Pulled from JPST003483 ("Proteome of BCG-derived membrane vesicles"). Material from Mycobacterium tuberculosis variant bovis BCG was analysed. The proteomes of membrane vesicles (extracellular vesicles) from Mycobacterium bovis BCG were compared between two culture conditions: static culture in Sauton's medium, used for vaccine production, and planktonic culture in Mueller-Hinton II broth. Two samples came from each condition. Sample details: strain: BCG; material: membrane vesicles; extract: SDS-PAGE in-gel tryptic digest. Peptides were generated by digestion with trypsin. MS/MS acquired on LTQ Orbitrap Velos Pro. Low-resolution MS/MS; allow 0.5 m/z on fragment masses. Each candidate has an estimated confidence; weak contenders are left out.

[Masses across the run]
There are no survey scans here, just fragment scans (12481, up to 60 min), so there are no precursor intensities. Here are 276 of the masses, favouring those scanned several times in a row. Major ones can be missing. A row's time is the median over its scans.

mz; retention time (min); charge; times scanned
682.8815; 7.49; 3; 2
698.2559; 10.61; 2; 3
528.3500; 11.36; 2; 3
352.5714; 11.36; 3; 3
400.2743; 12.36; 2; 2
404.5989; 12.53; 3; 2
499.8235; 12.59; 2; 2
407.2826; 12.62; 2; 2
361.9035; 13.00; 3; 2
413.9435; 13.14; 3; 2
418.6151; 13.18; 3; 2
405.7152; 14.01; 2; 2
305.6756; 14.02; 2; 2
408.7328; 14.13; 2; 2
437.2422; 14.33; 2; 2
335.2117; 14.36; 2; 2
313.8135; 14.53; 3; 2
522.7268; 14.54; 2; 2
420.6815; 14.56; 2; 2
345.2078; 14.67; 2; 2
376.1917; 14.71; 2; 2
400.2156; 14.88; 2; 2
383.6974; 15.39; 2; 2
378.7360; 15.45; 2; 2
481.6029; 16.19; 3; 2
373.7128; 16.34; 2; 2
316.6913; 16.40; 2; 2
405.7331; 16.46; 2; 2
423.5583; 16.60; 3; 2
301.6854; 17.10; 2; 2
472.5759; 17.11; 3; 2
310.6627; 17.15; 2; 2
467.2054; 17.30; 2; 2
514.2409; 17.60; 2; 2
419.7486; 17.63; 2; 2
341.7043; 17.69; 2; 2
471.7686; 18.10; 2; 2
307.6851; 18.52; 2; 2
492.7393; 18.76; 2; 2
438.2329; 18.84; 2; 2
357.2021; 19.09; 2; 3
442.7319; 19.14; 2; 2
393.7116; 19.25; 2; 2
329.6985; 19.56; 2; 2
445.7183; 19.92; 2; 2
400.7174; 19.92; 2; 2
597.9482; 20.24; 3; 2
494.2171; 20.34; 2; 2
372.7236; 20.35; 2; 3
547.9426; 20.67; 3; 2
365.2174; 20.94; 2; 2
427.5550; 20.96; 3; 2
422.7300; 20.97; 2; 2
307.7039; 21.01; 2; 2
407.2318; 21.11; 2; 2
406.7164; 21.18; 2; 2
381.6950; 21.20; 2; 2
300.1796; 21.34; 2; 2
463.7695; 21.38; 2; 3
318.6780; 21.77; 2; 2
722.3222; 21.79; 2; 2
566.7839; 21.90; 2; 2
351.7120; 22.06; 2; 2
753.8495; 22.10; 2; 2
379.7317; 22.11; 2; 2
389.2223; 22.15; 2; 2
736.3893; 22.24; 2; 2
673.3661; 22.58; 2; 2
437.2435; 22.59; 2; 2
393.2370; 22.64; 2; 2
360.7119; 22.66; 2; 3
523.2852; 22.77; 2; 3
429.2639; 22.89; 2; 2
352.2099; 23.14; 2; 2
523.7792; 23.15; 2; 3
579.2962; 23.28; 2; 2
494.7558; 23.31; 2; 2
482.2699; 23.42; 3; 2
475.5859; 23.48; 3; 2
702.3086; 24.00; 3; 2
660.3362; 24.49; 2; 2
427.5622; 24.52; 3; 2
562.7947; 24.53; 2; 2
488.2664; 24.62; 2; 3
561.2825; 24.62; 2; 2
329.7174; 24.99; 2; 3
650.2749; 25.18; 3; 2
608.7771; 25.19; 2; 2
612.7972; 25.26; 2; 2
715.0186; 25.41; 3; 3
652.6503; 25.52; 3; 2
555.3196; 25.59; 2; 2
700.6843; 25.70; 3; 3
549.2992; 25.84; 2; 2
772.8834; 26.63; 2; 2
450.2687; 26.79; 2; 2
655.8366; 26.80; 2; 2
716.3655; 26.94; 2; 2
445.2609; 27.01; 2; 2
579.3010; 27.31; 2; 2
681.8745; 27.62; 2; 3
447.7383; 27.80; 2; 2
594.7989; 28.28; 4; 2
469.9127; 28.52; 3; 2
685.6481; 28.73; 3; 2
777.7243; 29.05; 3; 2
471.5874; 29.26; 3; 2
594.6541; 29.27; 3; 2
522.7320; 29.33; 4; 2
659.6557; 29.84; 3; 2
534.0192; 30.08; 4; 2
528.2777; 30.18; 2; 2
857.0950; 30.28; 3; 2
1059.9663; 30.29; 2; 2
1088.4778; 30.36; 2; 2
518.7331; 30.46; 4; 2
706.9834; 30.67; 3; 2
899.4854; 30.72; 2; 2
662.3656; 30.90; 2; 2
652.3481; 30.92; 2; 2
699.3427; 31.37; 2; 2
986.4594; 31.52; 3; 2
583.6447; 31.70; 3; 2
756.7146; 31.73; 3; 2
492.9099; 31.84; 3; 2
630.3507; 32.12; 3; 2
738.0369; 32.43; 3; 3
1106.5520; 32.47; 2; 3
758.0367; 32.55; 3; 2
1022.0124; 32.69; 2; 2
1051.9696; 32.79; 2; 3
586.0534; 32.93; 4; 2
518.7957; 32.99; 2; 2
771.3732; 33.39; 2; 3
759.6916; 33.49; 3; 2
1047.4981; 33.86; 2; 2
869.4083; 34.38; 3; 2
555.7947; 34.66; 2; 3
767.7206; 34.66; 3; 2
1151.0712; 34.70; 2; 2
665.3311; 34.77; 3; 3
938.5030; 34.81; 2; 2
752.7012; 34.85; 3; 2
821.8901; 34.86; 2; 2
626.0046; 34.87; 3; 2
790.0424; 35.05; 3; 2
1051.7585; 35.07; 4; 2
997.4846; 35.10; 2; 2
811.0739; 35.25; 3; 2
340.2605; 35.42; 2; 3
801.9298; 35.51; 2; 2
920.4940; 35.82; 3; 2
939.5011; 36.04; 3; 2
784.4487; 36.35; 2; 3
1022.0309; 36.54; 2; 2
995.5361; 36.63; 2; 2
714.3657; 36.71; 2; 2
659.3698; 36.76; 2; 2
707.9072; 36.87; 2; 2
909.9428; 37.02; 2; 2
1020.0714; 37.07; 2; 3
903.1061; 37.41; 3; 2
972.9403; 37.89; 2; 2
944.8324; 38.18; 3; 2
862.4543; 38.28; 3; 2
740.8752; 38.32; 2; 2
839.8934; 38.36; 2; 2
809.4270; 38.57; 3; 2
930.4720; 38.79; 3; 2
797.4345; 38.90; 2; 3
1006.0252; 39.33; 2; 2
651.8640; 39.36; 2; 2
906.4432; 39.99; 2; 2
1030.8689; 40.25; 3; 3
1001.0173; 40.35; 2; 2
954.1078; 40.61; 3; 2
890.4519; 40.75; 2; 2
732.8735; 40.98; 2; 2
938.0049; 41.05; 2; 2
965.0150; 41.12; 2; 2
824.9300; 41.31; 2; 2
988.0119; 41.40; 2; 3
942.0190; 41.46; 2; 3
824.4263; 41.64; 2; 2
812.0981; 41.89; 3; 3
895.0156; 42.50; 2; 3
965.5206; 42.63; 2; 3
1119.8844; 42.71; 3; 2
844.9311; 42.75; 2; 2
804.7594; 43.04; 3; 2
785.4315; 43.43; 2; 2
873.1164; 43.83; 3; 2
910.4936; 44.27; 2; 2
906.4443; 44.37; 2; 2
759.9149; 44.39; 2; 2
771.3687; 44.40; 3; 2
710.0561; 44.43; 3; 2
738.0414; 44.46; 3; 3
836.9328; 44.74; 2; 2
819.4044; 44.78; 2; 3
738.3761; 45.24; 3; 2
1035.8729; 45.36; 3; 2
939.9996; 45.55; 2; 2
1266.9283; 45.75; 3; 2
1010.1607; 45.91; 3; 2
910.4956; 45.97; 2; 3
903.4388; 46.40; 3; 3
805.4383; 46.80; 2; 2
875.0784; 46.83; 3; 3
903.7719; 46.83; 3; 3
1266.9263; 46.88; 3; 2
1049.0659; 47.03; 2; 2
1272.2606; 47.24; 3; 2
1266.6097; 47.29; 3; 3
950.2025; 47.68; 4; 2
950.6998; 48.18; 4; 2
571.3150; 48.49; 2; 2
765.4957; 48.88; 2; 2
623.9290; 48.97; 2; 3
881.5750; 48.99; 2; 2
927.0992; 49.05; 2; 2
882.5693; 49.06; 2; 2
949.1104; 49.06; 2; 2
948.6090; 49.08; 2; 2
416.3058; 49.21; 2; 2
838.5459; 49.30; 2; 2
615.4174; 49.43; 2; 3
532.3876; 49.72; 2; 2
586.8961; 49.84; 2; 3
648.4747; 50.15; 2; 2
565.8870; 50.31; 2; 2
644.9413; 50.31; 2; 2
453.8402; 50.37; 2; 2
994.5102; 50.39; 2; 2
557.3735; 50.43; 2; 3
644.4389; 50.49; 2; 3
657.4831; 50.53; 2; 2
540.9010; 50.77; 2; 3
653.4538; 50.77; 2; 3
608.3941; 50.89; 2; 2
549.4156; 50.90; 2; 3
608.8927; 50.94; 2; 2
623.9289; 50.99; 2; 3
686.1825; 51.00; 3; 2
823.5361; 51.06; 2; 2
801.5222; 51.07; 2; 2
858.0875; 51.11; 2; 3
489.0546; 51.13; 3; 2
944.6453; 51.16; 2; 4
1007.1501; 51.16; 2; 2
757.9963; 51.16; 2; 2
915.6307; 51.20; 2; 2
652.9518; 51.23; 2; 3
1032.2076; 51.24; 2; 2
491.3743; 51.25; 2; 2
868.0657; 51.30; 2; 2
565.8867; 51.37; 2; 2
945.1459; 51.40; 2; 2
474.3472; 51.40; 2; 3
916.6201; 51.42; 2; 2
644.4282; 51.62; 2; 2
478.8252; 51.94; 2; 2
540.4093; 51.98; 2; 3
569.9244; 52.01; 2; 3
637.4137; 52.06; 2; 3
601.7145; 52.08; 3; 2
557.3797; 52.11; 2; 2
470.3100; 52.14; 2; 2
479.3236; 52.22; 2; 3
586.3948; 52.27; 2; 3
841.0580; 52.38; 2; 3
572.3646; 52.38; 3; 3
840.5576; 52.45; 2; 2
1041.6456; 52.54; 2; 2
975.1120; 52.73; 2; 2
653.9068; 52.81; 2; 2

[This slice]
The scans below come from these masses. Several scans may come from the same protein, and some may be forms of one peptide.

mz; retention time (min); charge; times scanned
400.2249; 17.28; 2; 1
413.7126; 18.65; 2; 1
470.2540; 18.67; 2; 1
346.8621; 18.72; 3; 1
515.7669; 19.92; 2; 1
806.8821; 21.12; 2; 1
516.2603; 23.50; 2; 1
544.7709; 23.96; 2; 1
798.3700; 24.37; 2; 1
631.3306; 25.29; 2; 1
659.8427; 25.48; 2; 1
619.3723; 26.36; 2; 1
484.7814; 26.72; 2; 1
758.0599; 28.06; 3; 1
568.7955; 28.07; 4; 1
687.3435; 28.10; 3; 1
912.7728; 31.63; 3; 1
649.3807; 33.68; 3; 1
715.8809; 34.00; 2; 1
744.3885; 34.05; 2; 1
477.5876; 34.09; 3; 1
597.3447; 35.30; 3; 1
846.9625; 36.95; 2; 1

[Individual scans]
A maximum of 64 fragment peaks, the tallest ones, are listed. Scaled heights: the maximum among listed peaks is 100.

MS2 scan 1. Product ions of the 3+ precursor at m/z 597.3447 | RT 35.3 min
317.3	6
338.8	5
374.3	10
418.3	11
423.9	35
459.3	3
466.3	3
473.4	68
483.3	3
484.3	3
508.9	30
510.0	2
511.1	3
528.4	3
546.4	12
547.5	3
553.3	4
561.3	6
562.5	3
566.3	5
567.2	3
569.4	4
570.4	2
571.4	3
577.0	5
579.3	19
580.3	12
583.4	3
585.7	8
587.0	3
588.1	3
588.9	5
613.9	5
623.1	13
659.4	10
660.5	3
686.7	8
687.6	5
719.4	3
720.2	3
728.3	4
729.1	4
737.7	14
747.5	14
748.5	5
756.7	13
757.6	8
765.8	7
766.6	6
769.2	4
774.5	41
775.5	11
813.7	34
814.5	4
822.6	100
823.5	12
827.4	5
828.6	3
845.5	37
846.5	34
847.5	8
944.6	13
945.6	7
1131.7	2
Assignments: 317.3 = y3; 338.8 = b7++; 374.3 = b8++; 418.3 = y4; 423.9 = b9++; 466.3 = b5; 508.9 = b11++; 528.4 = y5-H2O; 546.4 = y5; 547.5 = y5 13C; 561.3 = b6-H2O; 562.5 = b6-H2O 13C; 579.3 = b6; 623.1 = b13++; 659.4 = y6; 660.5 = y6 13C; 686.7 = b14++; 737.7 = b15++; 747.5 = b8; 748.5 = b8 13C; 774.5 = y7; 775.5 = y7 13C; 813.7 = b17-H2O++; 822.6 = b17++; 845.5 = y8; 944.6 = y9; 1131.7 = b12
Top candidate: HAVASLPAVVADIQTGIK (prob. 99%)

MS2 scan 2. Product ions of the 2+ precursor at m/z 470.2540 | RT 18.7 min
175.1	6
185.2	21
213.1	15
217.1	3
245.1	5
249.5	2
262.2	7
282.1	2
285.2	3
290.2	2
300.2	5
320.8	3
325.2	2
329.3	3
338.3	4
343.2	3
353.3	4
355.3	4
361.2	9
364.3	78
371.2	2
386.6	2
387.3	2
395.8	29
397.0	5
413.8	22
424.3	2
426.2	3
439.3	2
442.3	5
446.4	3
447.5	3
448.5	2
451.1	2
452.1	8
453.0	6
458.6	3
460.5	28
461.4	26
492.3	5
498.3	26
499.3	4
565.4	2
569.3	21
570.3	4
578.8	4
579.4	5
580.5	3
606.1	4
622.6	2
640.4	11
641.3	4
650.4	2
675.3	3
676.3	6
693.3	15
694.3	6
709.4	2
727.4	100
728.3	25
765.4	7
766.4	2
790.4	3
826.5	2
Assignments: 175.1 = y1; 185.2 = a2; 213.1 = b2; 282.1 = b3-H2O; 285.2 = y5++; 290.2 = y2; 300.2 = b3; 353.3 = b4-H2O; 361.2 = y3; 364.3 = y7++; 371.2 = b4; 413.8 = y8++; 424.3 = b5-H2O; 442.3 = b5; 498.3 = y4; 499.3 = y4 13C; 569.3 = y5; 570.3 = y5 13C; 579.4 = b6; 580.5 = b6 13C; 640.4 = y6; 641.3 = y6 13C; 650.4 = b7; 709.4 = y7-H2O; 727.4 = y7; 728.3 = y7 13C; 765.4 = b8; 766.4 = b8 13C; 826.5 = y8
Top candidate: IVSAAHADR (prob. 99%)

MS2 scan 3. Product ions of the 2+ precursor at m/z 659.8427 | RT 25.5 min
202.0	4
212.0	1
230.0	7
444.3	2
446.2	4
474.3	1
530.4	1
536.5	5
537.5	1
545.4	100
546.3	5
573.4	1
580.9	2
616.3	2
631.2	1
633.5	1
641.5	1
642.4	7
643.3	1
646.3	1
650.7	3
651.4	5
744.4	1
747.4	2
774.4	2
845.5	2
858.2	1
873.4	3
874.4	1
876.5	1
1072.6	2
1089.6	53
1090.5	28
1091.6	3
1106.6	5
Assignments: 202.0 = a2; 230.0 = b2; 474.3 = b4; 536.5 = y10-H2O++; 545.4 = y5 or y10++; 616.3 = y6; 774.4 = b7; 873.4 = b8; 874.4 = b8 13C; 1089.6 = y10; 1090.5 = y10 13C
Top candidate: (cam)-TAPFTQAVNNAK (prob. 85%)

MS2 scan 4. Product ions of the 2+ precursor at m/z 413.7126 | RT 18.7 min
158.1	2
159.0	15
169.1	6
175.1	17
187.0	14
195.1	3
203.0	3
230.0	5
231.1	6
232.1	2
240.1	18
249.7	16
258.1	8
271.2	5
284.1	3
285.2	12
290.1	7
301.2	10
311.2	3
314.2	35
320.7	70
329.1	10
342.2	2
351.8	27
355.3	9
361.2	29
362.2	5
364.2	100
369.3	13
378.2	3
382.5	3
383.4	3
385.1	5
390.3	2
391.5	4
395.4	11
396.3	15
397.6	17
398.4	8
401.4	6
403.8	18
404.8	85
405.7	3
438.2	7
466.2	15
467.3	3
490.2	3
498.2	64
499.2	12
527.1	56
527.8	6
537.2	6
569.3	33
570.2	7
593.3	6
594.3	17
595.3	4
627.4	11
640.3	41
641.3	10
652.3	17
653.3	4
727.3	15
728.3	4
Compared with scan 2, the neutral mass is about 113.08 Da lighter. Recurring here: scan 2's y2, y3, y4, y5, y5++, y6, y7 and y7++. Shifted by that mass: scan 2's b3 to 187.0 (b2 here), b4 to 258.1 (b3 here), b5 to 329.1 (b4 here), b6 to 466.2 (b5 here), b7 to 537.2 (b6 here).
Assignments: 158.1 = y1-NH3; 159.0 = a2; 169.1 = b2-H2O; 175.1 = y1; 187.0 = b2; 230.0 = a3; 240.1 = b3-H2O; 249.7 = y4++; 258.1 = b3; 285.2 = y5++; 290.1 = y2; 301.2 = a4; 311.2 = b4-H2O; 320.7 = y6++; 329.1 = b4; 361.2 = y3; 362.2 = y3 13C; 364.2 = y7++; 404.8 = parent-H2O++; 438.2 = a5; 466.2 = b5; 467.3 = b5 13C; 498.2 = y4; 499.2 = y4 13C; 537.2 = b6; 569.3 = y5; 570.2 = y5 13C; 640.3 = y6; 641.3 = y6 13C; 652.3 = b7; 653.3 = b7 13C; 727.3 = y7; 728.3 = y7 13C
Top candidate: VSAAHADR (prob. 99%)

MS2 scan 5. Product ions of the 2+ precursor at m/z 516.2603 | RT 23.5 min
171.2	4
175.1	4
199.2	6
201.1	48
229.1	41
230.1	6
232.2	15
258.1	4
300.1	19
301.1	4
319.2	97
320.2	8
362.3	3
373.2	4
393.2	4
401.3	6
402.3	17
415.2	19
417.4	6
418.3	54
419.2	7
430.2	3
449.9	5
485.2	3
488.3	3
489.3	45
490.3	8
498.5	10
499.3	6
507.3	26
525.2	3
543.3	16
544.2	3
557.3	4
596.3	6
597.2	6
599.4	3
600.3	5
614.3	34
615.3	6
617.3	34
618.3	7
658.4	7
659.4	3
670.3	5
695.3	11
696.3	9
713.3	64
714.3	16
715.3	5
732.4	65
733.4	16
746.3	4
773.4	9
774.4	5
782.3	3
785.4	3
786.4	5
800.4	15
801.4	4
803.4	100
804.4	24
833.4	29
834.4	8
Assignments: 175.1 = y1; 201.1 = a2; 229.1 = b2; 232.2 = y2; 300.1 = b3; 319.2 = y3; 402.3 = y8++; 415.2 = b4; 418.3 = y4; 419.2 = y4 13C; 489.3 = y5; 490.3 = y5 13C; 507.3 = parent-H2O++; 525.2 = b5-H2O; 543.3 = b5; 544.2 = b5 13C; 596.3 = b6-H2O; 597.2 = b6-NH3; 599.4 = y6-H2O; 600.3 = y6-NH3; 614.3 = b6; 615.3 = b6 13C; 617.3 = y6; 618.3 = y6 13C; 695.3 = b7-H2O; 713.3 = b7; 732.4 = y7; 733.4 = y7 13C; 782.3 = b8-H2O; 785.4 = y8-H2O; 786.4 = y8-NH3; 800.4 = b8; 801.4 = b8 13C; 803.4 = y8; 804.4 = y8 13C
Top candidate: DLADQAVSGR (prob. 99%)

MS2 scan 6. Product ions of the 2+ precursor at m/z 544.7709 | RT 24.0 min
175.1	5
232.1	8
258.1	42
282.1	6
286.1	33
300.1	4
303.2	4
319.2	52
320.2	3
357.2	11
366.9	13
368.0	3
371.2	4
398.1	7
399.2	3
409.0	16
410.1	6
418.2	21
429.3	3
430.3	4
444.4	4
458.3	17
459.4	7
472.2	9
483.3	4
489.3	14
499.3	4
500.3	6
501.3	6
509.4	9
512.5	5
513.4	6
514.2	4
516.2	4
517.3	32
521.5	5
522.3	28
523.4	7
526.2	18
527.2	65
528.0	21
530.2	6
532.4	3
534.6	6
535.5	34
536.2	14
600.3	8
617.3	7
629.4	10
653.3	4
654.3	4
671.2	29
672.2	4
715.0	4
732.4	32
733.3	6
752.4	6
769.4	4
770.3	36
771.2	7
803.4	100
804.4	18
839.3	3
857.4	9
Compared with scan 5, this peptide measures about 57.02 Da heavier. Shared peaks include scan 5's y1, y2, y3, y4, y5, y6, y7 and y8. Shifted by that mass: that scan's b2 to 286.1, b3 to 357.2, b4 to 472.2, b6 to 671.2, b7 to 770.3.
Assignments: 175.1 = y1; 232.1 = y2; 258.1 = a2; 286.1 = b2; 319.2 = y3; 357.2 = b3; 366.9 = y7++; 418.2 = y4; 472.2 = b4; 489.3 = y5; 535.5 = parent-H2O++; 617.3 = y6; 653.3 = b6-H2O; 671.2 = b6; 672.2 = b6 13C; 732.4 = y7; 733.3 = y7 13C; 752.4 = b7-H2O; 770.3 = b7; 771.2 = b7 13C; 803.4 = y8; 804.4 = y8 13C; 839.3 = b8-H2O; 857.4 = b8
Top candidate: (cam)-DLADQAVSGR (prob. 75%); alternatively D(cam)LADQAVSGR (prob. 10%)

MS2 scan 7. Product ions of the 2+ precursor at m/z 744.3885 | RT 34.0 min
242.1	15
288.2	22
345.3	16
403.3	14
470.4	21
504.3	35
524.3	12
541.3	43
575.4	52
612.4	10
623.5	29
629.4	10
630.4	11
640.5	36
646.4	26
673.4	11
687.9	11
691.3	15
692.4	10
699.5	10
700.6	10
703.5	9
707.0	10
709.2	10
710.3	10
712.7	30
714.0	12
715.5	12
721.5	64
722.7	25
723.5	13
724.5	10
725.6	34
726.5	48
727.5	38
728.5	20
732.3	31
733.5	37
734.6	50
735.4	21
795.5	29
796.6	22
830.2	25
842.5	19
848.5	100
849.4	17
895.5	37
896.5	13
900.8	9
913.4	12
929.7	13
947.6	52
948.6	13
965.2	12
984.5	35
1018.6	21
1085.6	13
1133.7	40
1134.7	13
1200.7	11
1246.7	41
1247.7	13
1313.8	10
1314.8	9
Assignments: 288.2 = y2; 403.3 = y3; 470.4 = b4; 504.3 = y4; 541.3 = b5; 575.4 = y5; 612.4 = a6; 629.4 = y6-NH3; 640.5 = b6; 646.4 = y6; 733.5 = y7; 842.5 = b8; 848.5 = y8; 849.4 = y8 13C; 895.5 = b9-H2O; 896.5 = b9-H2O 13C; 913.4 = b9; 947.6 = y9; 948.6 = y9 13C; 984.5 = b10; 1018.6 = y10; 1085.6 = b11; 1133.7 = y11; 1134.7 = y11 13C; 1200.7 = b12; 1246.7 = y12; 1247.7 = y12 13C; 1313.8 = b13; 1314.8 = b13 13C
Top candidate: (cam)-ALLDAVDSAATDIR (prob. 70%)

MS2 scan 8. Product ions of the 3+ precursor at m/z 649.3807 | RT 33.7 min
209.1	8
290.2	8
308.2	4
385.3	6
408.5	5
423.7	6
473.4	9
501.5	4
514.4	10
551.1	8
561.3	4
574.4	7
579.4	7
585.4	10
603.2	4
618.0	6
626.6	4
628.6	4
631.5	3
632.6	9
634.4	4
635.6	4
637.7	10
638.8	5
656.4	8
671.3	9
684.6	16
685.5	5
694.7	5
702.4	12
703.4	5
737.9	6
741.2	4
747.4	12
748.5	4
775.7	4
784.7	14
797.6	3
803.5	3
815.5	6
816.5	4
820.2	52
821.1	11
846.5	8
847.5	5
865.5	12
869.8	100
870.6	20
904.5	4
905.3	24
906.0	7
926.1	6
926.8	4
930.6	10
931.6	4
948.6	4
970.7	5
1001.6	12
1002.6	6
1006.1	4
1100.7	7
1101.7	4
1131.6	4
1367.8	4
Compared with scan 1, this peptide measures about 156.11 Da heavier. Recurring here: that scan's b6, b8, b9++ and b12. Moved by the same mass: that scan's y4 to 574.4 (y5 here), y5 to 702.4 (y6 here), y6 to 815.5 (y7 here), y7 to 930.6 (y8 here), y8 to 1001.6 (y9 here).
Assignments: 209.1 = b2; 308.2 = b3; 408.5 = y7++; 423.7 = b9++; 473.4 = y4 or b10++; 501.5 = y9++; 551.1 = y10++; 561.3 = b6-H2O; 574.4 = y5; 579.4 = b6; 684.6 = y13++; 702.4 = y6; 703.4 = y6 13C; 741.2 = y14++; 747.4 = b8; 748.5 = b8 13C; 784.7 = y15++; 797.6 = y7-H2O; 815.5 = y7; 816.5 = y7 13C; 820.2 = y16++; 846.5 = b9; 847.5 = b9 13C; 869.8 = y17++; 905.3 = y18++; 930.6 = y8; 931.6 = y8 13C; 1001.6 = y9; 1002.6 = y9 13C; 1100.7 = y10; 1101.7 = y10 13C; 1131.6 = b12; 1367.8 = y13
Top candidate: HAVASLPAVVADIQTGIKR (prob. 99%)

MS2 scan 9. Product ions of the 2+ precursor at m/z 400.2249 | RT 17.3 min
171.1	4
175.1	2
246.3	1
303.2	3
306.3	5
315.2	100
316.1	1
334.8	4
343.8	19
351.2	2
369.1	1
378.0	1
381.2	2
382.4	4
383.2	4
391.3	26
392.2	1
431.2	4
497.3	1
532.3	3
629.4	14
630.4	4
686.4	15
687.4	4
Assignments: 171.1 = b2; 175.1 = y1; 303.2 = y2; 306.3 = y5-H2O++; 315.2 = y5++; 334.8 = y6-H2O++; 343.8 = y6++; 351.2 = b4-H2O; 391.3 = parent-H2O++; 431.2 = y3; 497.3 = b5; 532.3 = y4; 629.4 = y5; 630.4 = y5 13C; 686.4 = y6; 687.4 = y6 13C
Top candidate: IGPTQQR (prob. 99%)

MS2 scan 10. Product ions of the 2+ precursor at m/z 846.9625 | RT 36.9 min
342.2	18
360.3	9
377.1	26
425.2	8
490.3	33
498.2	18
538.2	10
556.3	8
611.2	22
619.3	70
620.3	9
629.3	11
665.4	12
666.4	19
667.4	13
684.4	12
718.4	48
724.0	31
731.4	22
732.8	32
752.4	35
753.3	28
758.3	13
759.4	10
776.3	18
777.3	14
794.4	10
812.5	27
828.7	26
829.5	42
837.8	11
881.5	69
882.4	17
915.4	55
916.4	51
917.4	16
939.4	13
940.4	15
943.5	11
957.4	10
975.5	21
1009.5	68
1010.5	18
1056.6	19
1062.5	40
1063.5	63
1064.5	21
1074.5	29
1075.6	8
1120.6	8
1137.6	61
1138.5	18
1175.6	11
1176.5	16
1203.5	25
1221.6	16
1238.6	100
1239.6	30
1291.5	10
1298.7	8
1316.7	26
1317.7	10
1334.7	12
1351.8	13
Assignments: 342.2 = b3; 377.1 = y3; 490.3 = y4; 538.2 = b5-H2O; 556.3 = b5; 619.3 = y5; 620.3 = y5 13C; 666.4 = b6-H2O; 684.4 = b6; 718.4 = y6; 732.8 = y12++; 794.4 = b7-H2O; 812.5 = b7; 881.5 = y7; 882.4 = y7 13C; 957.4 = b8-H2O; 975.5 = b8; 1009.5 = y8; 1010.5 = y8 13C; 1056.6 = b9-H2O; 1074.5 = b9; 1075.6 = b9 13C; 1120.6 = y9-NH3; 1137.6 = y9; 1138.5 = y9 13C; 1175.6 = a10; 1203.5 = b10; 1221.6 = y10-NH3; 1238.6 = y10; 1239.6 = y10 13C; 1298.7 = b11-H2O; 1316.7 = b11; 1317.7 = b11 13C; 1334.7 = y11-NH3; 1351.8 = y11
Top candidate: LDLLTQQYVELTTR (prob. 99%)

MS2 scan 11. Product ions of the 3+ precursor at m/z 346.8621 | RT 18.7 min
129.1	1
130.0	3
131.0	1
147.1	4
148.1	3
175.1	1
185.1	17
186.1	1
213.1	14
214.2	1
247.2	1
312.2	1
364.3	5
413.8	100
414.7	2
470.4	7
Assignments: 185.1 = a2; 213.1 = b2; 364.3 = y7++; 413.8 = y8++
Top candidate: VIVSAAHADR (prob. 90%)

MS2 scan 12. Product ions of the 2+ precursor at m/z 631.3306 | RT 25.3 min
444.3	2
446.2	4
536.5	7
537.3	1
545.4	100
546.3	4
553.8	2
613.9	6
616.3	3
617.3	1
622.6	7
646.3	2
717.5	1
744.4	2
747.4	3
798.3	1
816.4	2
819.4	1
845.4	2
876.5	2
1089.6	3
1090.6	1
Compared with scan 3, the neutral mass is about 57.02 Da lighter. The peaks in common include that scan's y6 and y10. Shifted by that mass: that scan's b8 to 816.4.
Assignments: 446.2 = y4; 536.5 = y10-H2O++; 545.4 = y5 or y10++; 616.3 = y6; 617.3 = y6 13C; 646.3 = b6; 744.4 = y7; 816.4 = b8; 1089.6 = y10; 1090.6 = y10 13C
Top candidate: TAPFTQAVNNAK (prob. 99%)

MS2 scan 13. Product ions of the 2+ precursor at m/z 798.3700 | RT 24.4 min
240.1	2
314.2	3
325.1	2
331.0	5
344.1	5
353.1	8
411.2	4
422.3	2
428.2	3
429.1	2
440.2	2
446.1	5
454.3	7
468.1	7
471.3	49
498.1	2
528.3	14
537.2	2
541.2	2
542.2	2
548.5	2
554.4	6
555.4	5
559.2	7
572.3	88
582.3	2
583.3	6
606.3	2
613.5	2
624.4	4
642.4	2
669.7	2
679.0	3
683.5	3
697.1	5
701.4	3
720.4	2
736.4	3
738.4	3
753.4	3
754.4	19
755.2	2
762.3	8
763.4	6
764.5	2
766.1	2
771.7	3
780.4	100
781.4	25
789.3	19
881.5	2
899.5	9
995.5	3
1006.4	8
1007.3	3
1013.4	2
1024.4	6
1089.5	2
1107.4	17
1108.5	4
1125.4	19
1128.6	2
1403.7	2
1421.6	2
Assignments: 240.1 = b2; 353.1 = b3; 440.2 = a4; 454.3 = y4-NH3; 468.1 = b4; 471.3 = y4; 554.4 = y5-H2O; 572.3 = y5; 583.3 = b5; 679.0 = y12++; 701.4 = y6; 780.4 = b7-H2O or y7-H2O; 789.3 = parent-H2O++; 881.5 = y8-H2O; 899.5 = y8; 995.5 = y9-H2O; 1006.4 = b9-H2O; 1024.4 = b9; 1107.4 = b10-H2O; 1125.4 = b10; 1128.6 = y10; 1421.6 = b13
Top candidate: (pyro)-QQLDDNTPETPAQR (prob. 99%)

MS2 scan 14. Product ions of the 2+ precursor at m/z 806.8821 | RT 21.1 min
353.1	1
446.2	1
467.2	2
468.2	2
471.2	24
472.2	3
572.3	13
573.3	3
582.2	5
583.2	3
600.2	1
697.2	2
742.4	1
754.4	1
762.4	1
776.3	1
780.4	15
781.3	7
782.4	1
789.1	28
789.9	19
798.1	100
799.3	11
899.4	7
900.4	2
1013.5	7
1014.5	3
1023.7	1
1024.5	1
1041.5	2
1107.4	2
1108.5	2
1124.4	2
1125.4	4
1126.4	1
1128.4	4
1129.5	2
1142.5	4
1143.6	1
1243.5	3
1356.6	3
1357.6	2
Relative to scan 13, this peptide measures about 17.02 Da heavier. Shared peaks include scan 13's y4, y5, y8 and y10. Shifted by that mass: scan 13's b5 to 600.2, b10 to 1142.5.
Assignments: 353.1 = b3-NH3; 467.2 = b4-H2O; 471.2 = y4; 472.2 = y4 13C; 572.3 = y5; 573.3 = y5 13C; 582.2 = b5-H2O; 600.2 = b5; 697.2 = b6-NH3; 780.4 = y7-H2O; 798.1 = parent-H2O++; 899.4 = y8; 900.4 = y8 13C; 1013.5 = y9; 1014.5 = y9 13C; 1124.4 = b10-H2O; 1125.4 = b10-NH3; 1126.4 = b10-NH3 13C; 1128.4 = y10; 1129.5 = y10 13C; 1142.5 = b10; 1143.6 = b10 13C; 1243.5 = y11; 1356.6 = y12; 1357.6 = y12 13C
Top candidate: QQLDDNTPETPAQR (prob. 99%)

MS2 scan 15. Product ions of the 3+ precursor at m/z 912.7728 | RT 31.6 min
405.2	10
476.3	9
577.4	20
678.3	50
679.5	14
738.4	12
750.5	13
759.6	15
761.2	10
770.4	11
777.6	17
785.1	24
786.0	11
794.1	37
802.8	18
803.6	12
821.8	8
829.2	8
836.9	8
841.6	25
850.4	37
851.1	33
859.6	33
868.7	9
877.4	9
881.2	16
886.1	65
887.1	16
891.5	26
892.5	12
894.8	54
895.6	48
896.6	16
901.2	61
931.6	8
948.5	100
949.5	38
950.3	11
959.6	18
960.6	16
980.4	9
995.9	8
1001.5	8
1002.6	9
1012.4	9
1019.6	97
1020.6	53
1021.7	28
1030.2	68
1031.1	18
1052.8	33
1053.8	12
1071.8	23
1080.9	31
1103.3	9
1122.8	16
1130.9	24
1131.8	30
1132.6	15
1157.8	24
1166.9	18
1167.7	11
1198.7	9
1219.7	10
Assignments: 405.2 = y3; 476.3 = y4; 577.4 = y5; 678.3 = y6; 679.5 = y6 13C; 750.5 = b14-H2O++; 759.6 = b14++; 777.6 = y7; 794.1 = b15-H2O++; 850.4 = b16-H2O++; 859.6 = b16++; 886.1 = b17-H2O++; 891.5 = y8; 892.5 = y8 13C; 894.8 = b17++; 931.6 = y9-NH3; 948.5 = y9; 949.5 = y9 13C; 980.4 = b19++; 1001.5 = y10-H2O; 1019.6 = y10; 1020.6 = y10 13C; 1030.2 = b20++; 1080.9 = b21++; 1132.6 = y11; 1166.9 = b23++; 1198.7 = b11; 1219.7 = y12
Top candidate: LAELHTEFDAAAM(ox)TSIAGNVTTATER (prob. 90%)

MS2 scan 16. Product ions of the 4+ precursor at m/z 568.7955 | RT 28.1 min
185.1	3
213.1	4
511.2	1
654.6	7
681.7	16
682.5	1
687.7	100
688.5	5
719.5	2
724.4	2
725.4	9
Assignments: 185.1 = a2; 213.1 = b2; 654.6 = y18+++; 681.7 = y19-H2O+++ or y19-NH3+++; 687.7 = y19+++; 724.4 = y6; 725.4 = y20+++
Top candidate: VIVSAAHADRELASQTEAFEK (prob. 90%)

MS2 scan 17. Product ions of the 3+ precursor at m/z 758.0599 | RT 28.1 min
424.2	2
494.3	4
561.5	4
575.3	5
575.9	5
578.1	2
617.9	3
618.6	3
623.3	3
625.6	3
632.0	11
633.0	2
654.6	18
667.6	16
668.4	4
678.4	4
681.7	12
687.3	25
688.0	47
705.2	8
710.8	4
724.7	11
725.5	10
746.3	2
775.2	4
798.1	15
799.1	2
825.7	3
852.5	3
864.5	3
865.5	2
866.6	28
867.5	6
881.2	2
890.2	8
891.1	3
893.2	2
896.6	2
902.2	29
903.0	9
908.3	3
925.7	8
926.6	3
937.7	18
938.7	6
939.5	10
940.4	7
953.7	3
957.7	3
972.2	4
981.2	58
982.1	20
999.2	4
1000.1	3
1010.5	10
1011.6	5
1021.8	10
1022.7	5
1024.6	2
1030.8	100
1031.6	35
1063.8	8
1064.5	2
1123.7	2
Assignments: 494.3 = y4; 575.3 = b11++; 623.3 = y5; 632.0 = b12++; 654.6 = y18+++; 667.6 = b13++; 678.4 = b7; 705.2 = y12++; 775.2 = b15++; 798.1 = y14++; 852.5 = y7; 864.5 = b9; 866.6 = y15++; 890.2 = b17++; 902.2 = y16++; 925.7 = b18++; 937.7 = y17++; 939.5 = y8; 940.4 = y8 13C; 981.2 = y18++; 999.2 = b19++; 1010.5 = y9; 1011.6 = y9 13C; 1021.8 = y19-H2O++; 1030.8 = y19++; 1063.8 = b20++; 1123.7 = y10
Top candidate: VIVSAAHADRELASQTEAFEK (prob. 99%)

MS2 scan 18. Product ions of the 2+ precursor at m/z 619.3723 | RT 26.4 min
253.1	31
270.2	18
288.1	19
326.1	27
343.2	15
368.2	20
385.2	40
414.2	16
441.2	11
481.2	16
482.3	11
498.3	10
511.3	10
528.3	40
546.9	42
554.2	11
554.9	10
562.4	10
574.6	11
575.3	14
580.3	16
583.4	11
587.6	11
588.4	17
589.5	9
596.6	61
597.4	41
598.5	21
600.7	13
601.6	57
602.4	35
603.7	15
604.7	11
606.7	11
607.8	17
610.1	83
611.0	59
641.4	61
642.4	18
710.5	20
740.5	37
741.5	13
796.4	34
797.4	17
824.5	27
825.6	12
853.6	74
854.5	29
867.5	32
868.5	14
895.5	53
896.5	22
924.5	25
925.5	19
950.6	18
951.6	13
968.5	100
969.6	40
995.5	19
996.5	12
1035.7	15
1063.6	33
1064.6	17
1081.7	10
Assignments: 253.1 = b2-NH3; 270.2 = b2; 326.1 = y3-NH3; 343.2 = y3; 368.2 = b3-NH3; 385.2 = b3; 414.2 = y4; 481.2 = b4-NH3; 498.3 = b4; 511.3 = y5-NH3; 528.3 = y5; 580.3 = b5-NH3; 610.1 = parent-H2O++; 641.4 = y6; 642.4 = y6 13C; 710.5 = b6; 740.5 = y7; 741.5 = y7 13C; 824.5 = b7; 825.6 = b7 13C; 853.6 = y8; 854.5 = y8 13C; 895.5 = b8; 896.5 = b8 13C; 968.5 = y9; 969.6 = y9 13C; 1035.7 = a10; 1063.6 = b10; 1064.6 = b10 13C
Top candidate: LRDLVINAPAR (prob. 99%)

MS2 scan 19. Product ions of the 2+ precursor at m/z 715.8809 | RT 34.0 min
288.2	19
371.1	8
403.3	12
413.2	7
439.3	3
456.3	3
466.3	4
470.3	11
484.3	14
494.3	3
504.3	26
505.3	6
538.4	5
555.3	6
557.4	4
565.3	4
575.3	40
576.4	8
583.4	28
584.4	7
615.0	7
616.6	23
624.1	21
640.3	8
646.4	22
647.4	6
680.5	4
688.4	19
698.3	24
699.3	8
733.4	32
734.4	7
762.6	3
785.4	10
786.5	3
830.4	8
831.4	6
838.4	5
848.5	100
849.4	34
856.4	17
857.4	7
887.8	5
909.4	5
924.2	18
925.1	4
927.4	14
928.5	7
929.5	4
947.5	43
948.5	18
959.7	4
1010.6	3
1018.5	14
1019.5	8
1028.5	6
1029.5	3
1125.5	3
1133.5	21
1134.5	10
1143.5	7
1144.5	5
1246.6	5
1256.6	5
Assignments: 288.2 = y2; 403.3 = y3; 413.2 = b4; 456.3 = a5; 466.3 = b5-H2O; 484.3 = b5; 504.3 = y4; 505.3 = y4 13C; 555.3 = a6; 557.4 = y5-H2O; 565.3 = b6-H2O; 575.3 = y5; 576.4 = y5 13C; 583.4 = b6; 584.4 = b6 13C; 624.1 = y12++; 646.4 = y6; 647.4 = y6 13C; 698.3 = b7; 699.3 = b7 13C; 733.4 = y7; 734.4 = y7 13C; 785.4 = b8; 786.5 = b8 13C; 830.4 = y8-H2O; 838.4 = b9-H2O; 848.5 = y8; 849.4 = y8 13C; 856.4 = b9; 857.4 = b9 13C; 909.4 = b10-H2O; 927.4 = b10; 928.5 = b10 13C; 947.5 = y9; 948.5 = y9 13C; 1010.6 = b11-H2O; 1018.5 = y10; 1019.5 = y10 13C; 1028.5 = b11; 1029.5 = b11 13C; 1125.5 = b12-H2O; 1133.5 = y11; 1134.5 = y11 13C; 1143.5 = b12; 1144.5 = b12 13C; 1246.6 = y12; 1256.6 = b13
Top candidate: ALLDAVDSAATDIR (prob. 99%)

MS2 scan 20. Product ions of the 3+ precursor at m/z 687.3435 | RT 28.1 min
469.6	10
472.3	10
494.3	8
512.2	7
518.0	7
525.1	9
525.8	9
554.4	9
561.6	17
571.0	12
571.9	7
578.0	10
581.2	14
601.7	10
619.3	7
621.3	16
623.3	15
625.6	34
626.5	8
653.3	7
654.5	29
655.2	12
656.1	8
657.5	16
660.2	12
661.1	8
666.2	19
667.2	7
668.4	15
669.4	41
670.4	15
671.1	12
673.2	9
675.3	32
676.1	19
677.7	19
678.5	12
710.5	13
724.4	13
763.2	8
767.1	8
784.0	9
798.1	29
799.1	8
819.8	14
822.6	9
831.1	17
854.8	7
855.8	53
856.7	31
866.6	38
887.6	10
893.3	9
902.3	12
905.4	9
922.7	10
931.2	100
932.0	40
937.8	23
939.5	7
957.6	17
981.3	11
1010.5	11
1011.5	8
Against scan 17, the neutral mass is about 212.15 Da lighter. The peaks in common include scan 17's y5, y8, y9, y14++, y15++, y16++, y17++ and y18++. Moved by the same mass, divided by the ion's charge: that scan's b12++ to 525.8 (b10++ here), b17++ to 784.0 (b15++ here), b20++ to 957.6 (b18++ here).
Assignments: 494.3 = y4; 525.8 = b10++; 623.3 = y5; 625.6 = y17+++; 724.4 = y6; 784.0 = b15++; 798.1 = y14++; 866.6 = y15++; 902.3 = y16++; 937.8 = y17++; 939.5 = y8; 957.6 = b18++; 981.3 = y18++; 1010.5 = y9; 1011.5 = y9 13C
Top candidate: VSAAHADRELASQTEAFEK (prob. 99%)

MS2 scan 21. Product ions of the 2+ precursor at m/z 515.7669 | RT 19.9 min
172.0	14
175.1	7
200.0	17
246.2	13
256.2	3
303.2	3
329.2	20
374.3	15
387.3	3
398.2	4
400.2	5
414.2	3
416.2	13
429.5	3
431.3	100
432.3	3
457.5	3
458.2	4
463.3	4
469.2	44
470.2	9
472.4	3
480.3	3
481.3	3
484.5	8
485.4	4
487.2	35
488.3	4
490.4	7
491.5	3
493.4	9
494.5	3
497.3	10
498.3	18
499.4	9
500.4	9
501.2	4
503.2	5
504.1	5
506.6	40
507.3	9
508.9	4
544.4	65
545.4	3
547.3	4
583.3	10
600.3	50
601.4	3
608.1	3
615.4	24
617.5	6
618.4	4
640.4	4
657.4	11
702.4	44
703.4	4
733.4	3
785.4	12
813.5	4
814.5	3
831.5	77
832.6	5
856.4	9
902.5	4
Assignments: 172.0 = a2; 175.1 = y1; 200.0 = b2; 246.2 = y2; 329.2 = b3; 374.3 = y3; 398.2 = b4-H2O; 414.2 = y4-NH3; 416.2 = b4; 431.3 = y4; 432.3 = y4 13C; 469.2 = b5-H2O; 470.2 = b5-H2O 13C; 487.2 = b5; 488.3 = b5 13C; 506.6 = parent-H2O++; 544.4 = y5; 545.4 = y5 13C; 600.3 = b6; 601.4 = b6 13C; 615.4 = y6; 657.4 = b7; 702.4 = y7; 703.4 = y7 13C; 785.4 = b8; 813.5 = y8-H2O; 831.5 = y8; 832.6 = y8 13C; 856.4 = b9; 902.5 = y9
Top candidate: (cam)-AAESALGQAR (prob. 70%)

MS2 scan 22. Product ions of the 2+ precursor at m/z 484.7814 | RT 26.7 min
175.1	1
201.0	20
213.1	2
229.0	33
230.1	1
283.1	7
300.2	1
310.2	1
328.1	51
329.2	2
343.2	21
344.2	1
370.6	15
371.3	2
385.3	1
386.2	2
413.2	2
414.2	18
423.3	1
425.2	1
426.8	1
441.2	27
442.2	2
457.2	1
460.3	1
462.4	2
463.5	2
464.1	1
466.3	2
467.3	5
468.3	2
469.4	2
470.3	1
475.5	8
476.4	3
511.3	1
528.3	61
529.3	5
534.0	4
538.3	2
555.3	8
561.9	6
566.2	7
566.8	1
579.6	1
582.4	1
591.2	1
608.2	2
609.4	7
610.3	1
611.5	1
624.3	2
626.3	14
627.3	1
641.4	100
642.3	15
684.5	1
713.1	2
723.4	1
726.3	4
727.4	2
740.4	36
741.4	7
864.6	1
Compared with scan 18, the neutral mass is about 269.18 Da lighter. The peaks in common include that scan's y3, y4, y5, y6 and y7. Moved by the same mass: that scan's b4 to 229.0 (b2 here), b6 to 441.2 (b4 here), b7 to 555.3 (b5 here), b8 to 626.3 (b6 here).
Assignments: 201.0 = a2; 229.0 = b2; 328.1 = b3; 343.2 = y3; 370.6 = y7++; 414.2 = y4; 441.2 = b4; 442.2 = b4 13C; 475.5 = parent-H2O++; 528.3 = y5; 529.3 = y5 13C; 555.3 = b5; 609.4 = b6-NH3; 610.3 = b6-NH3 13C; 626.3 = b6; 627.3 = b6 13C; 641.4 = y6; 642.3 = y6 13C; 740.4 = y7; 741.4 = y7 13C
Top candidate: DLVINAPAR (prob. 99%)

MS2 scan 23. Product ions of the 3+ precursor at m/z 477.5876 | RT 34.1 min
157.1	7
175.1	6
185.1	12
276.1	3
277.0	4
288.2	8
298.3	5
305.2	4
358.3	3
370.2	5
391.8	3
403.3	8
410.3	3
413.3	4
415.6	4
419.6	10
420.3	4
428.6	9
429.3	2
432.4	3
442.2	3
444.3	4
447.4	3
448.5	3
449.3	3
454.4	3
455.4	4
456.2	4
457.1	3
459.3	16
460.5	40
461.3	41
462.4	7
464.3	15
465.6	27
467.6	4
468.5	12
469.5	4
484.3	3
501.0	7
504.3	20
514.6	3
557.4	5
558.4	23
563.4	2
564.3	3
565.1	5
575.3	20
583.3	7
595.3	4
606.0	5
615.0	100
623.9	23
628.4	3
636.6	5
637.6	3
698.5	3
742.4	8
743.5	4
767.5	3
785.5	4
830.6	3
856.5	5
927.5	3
Same neutral mass as scan 19, at another charge and at about the same time. The peaks in common include scan 19's b8, b9, b10, y2, y3, y4, y5 and y12++.
Assignments: 175.1 = y1; 185.1 = b2; 288.2 = y2; 298.3 = b3; 403.3 = y3; 413.3 = b4; 419.6 = b9-H2O++; 428.6 = b9++; 464.3 = b10++; 484.3 = b5; 504.3 = y4; 558.4 = y11-H2O++ or y5-NH3; 575.3 = y5; 583.3 = b6; 615.0 = y12-H2O++; 623.9 = y12++; 628.4 = y6-H2O; 698.5 = b7; 785.5 = b8; 856.5 = b9; 927.5 = b10
Top candidate: ALLDAVDSAATDIR (prob. 99%)

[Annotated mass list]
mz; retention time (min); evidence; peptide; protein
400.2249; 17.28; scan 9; IGPTQQR; Rv2345
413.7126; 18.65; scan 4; VSAAHADR; Rv2345
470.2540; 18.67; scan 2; IVSAAHADR; Rv2345
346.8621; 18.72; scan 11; VIVSAAHADR; Rv2345
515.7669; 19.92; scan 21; (cam)-AAESALGQAR (uncertain); Rv2345, if the peptide is right
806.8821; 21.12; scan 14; QQLDDNTPETPAQR; Rv2345
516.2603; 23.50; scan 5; DLADQAVSGR; Rv2345
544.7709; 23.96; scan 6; (cam)-DLADQAVSGR (site uncertain); Rv2345
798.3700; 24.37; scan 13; (pyro)-QQLDDNTPETPAQR; Rv2345
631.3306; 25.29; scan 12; TAPFTQAVNNAK; Rv2345
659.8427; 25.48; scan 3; (cam)-TAPFTQAVNNAK; Rv2345
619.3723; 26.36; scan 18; LRDLVINAPAR; Rv2345
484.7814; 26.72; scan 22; DLVINAPAR; Rv2345
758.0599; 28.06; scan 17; VIVSAAHADRELASQTEAFEK; Rv2345
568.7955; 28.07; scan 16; VIVSAAHADRELASQTEAFEK; Rv2345
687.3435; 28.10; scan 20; VSAAHADRELASQTEAFEK; Rv2345
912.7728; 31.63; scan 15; LAELHTEFDAAAM(ox)TSIAGNVTTATER; Rv2345
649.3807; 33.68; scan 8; HAVASLPAVVADIQTGIKR; Rv2345
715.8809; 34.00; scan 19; ALLDAVDSAATDIR; Rv2345
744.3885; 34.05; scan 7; (cam)-ALLDAVDSAATDIR (uncertain); Rv2345, if the peptide is right
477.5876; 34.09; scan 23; ALLDAVDSAATDIR; Rv2345
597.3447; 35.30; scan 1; HAVASLPAVVADIQTGIK; Rv2345
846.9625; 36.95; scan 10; LDLLTQQYVELTTR; Rv2345

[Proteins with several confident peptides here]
- Scans 1, 2, 3, 4, 5, 6, 8, 9, 10, 11, 12, 13, 14, 15, 16, 17, 18, 19, 20, 22 and 23: 16 peptides of UPF0603 protein Rv2345 (Rv2345, P9WFJ5). These scans cover residues 250-261, 272-285, 292-370, 383-392 and 412-444 of its 660 residues. Scans 7 and 21 may belong here too.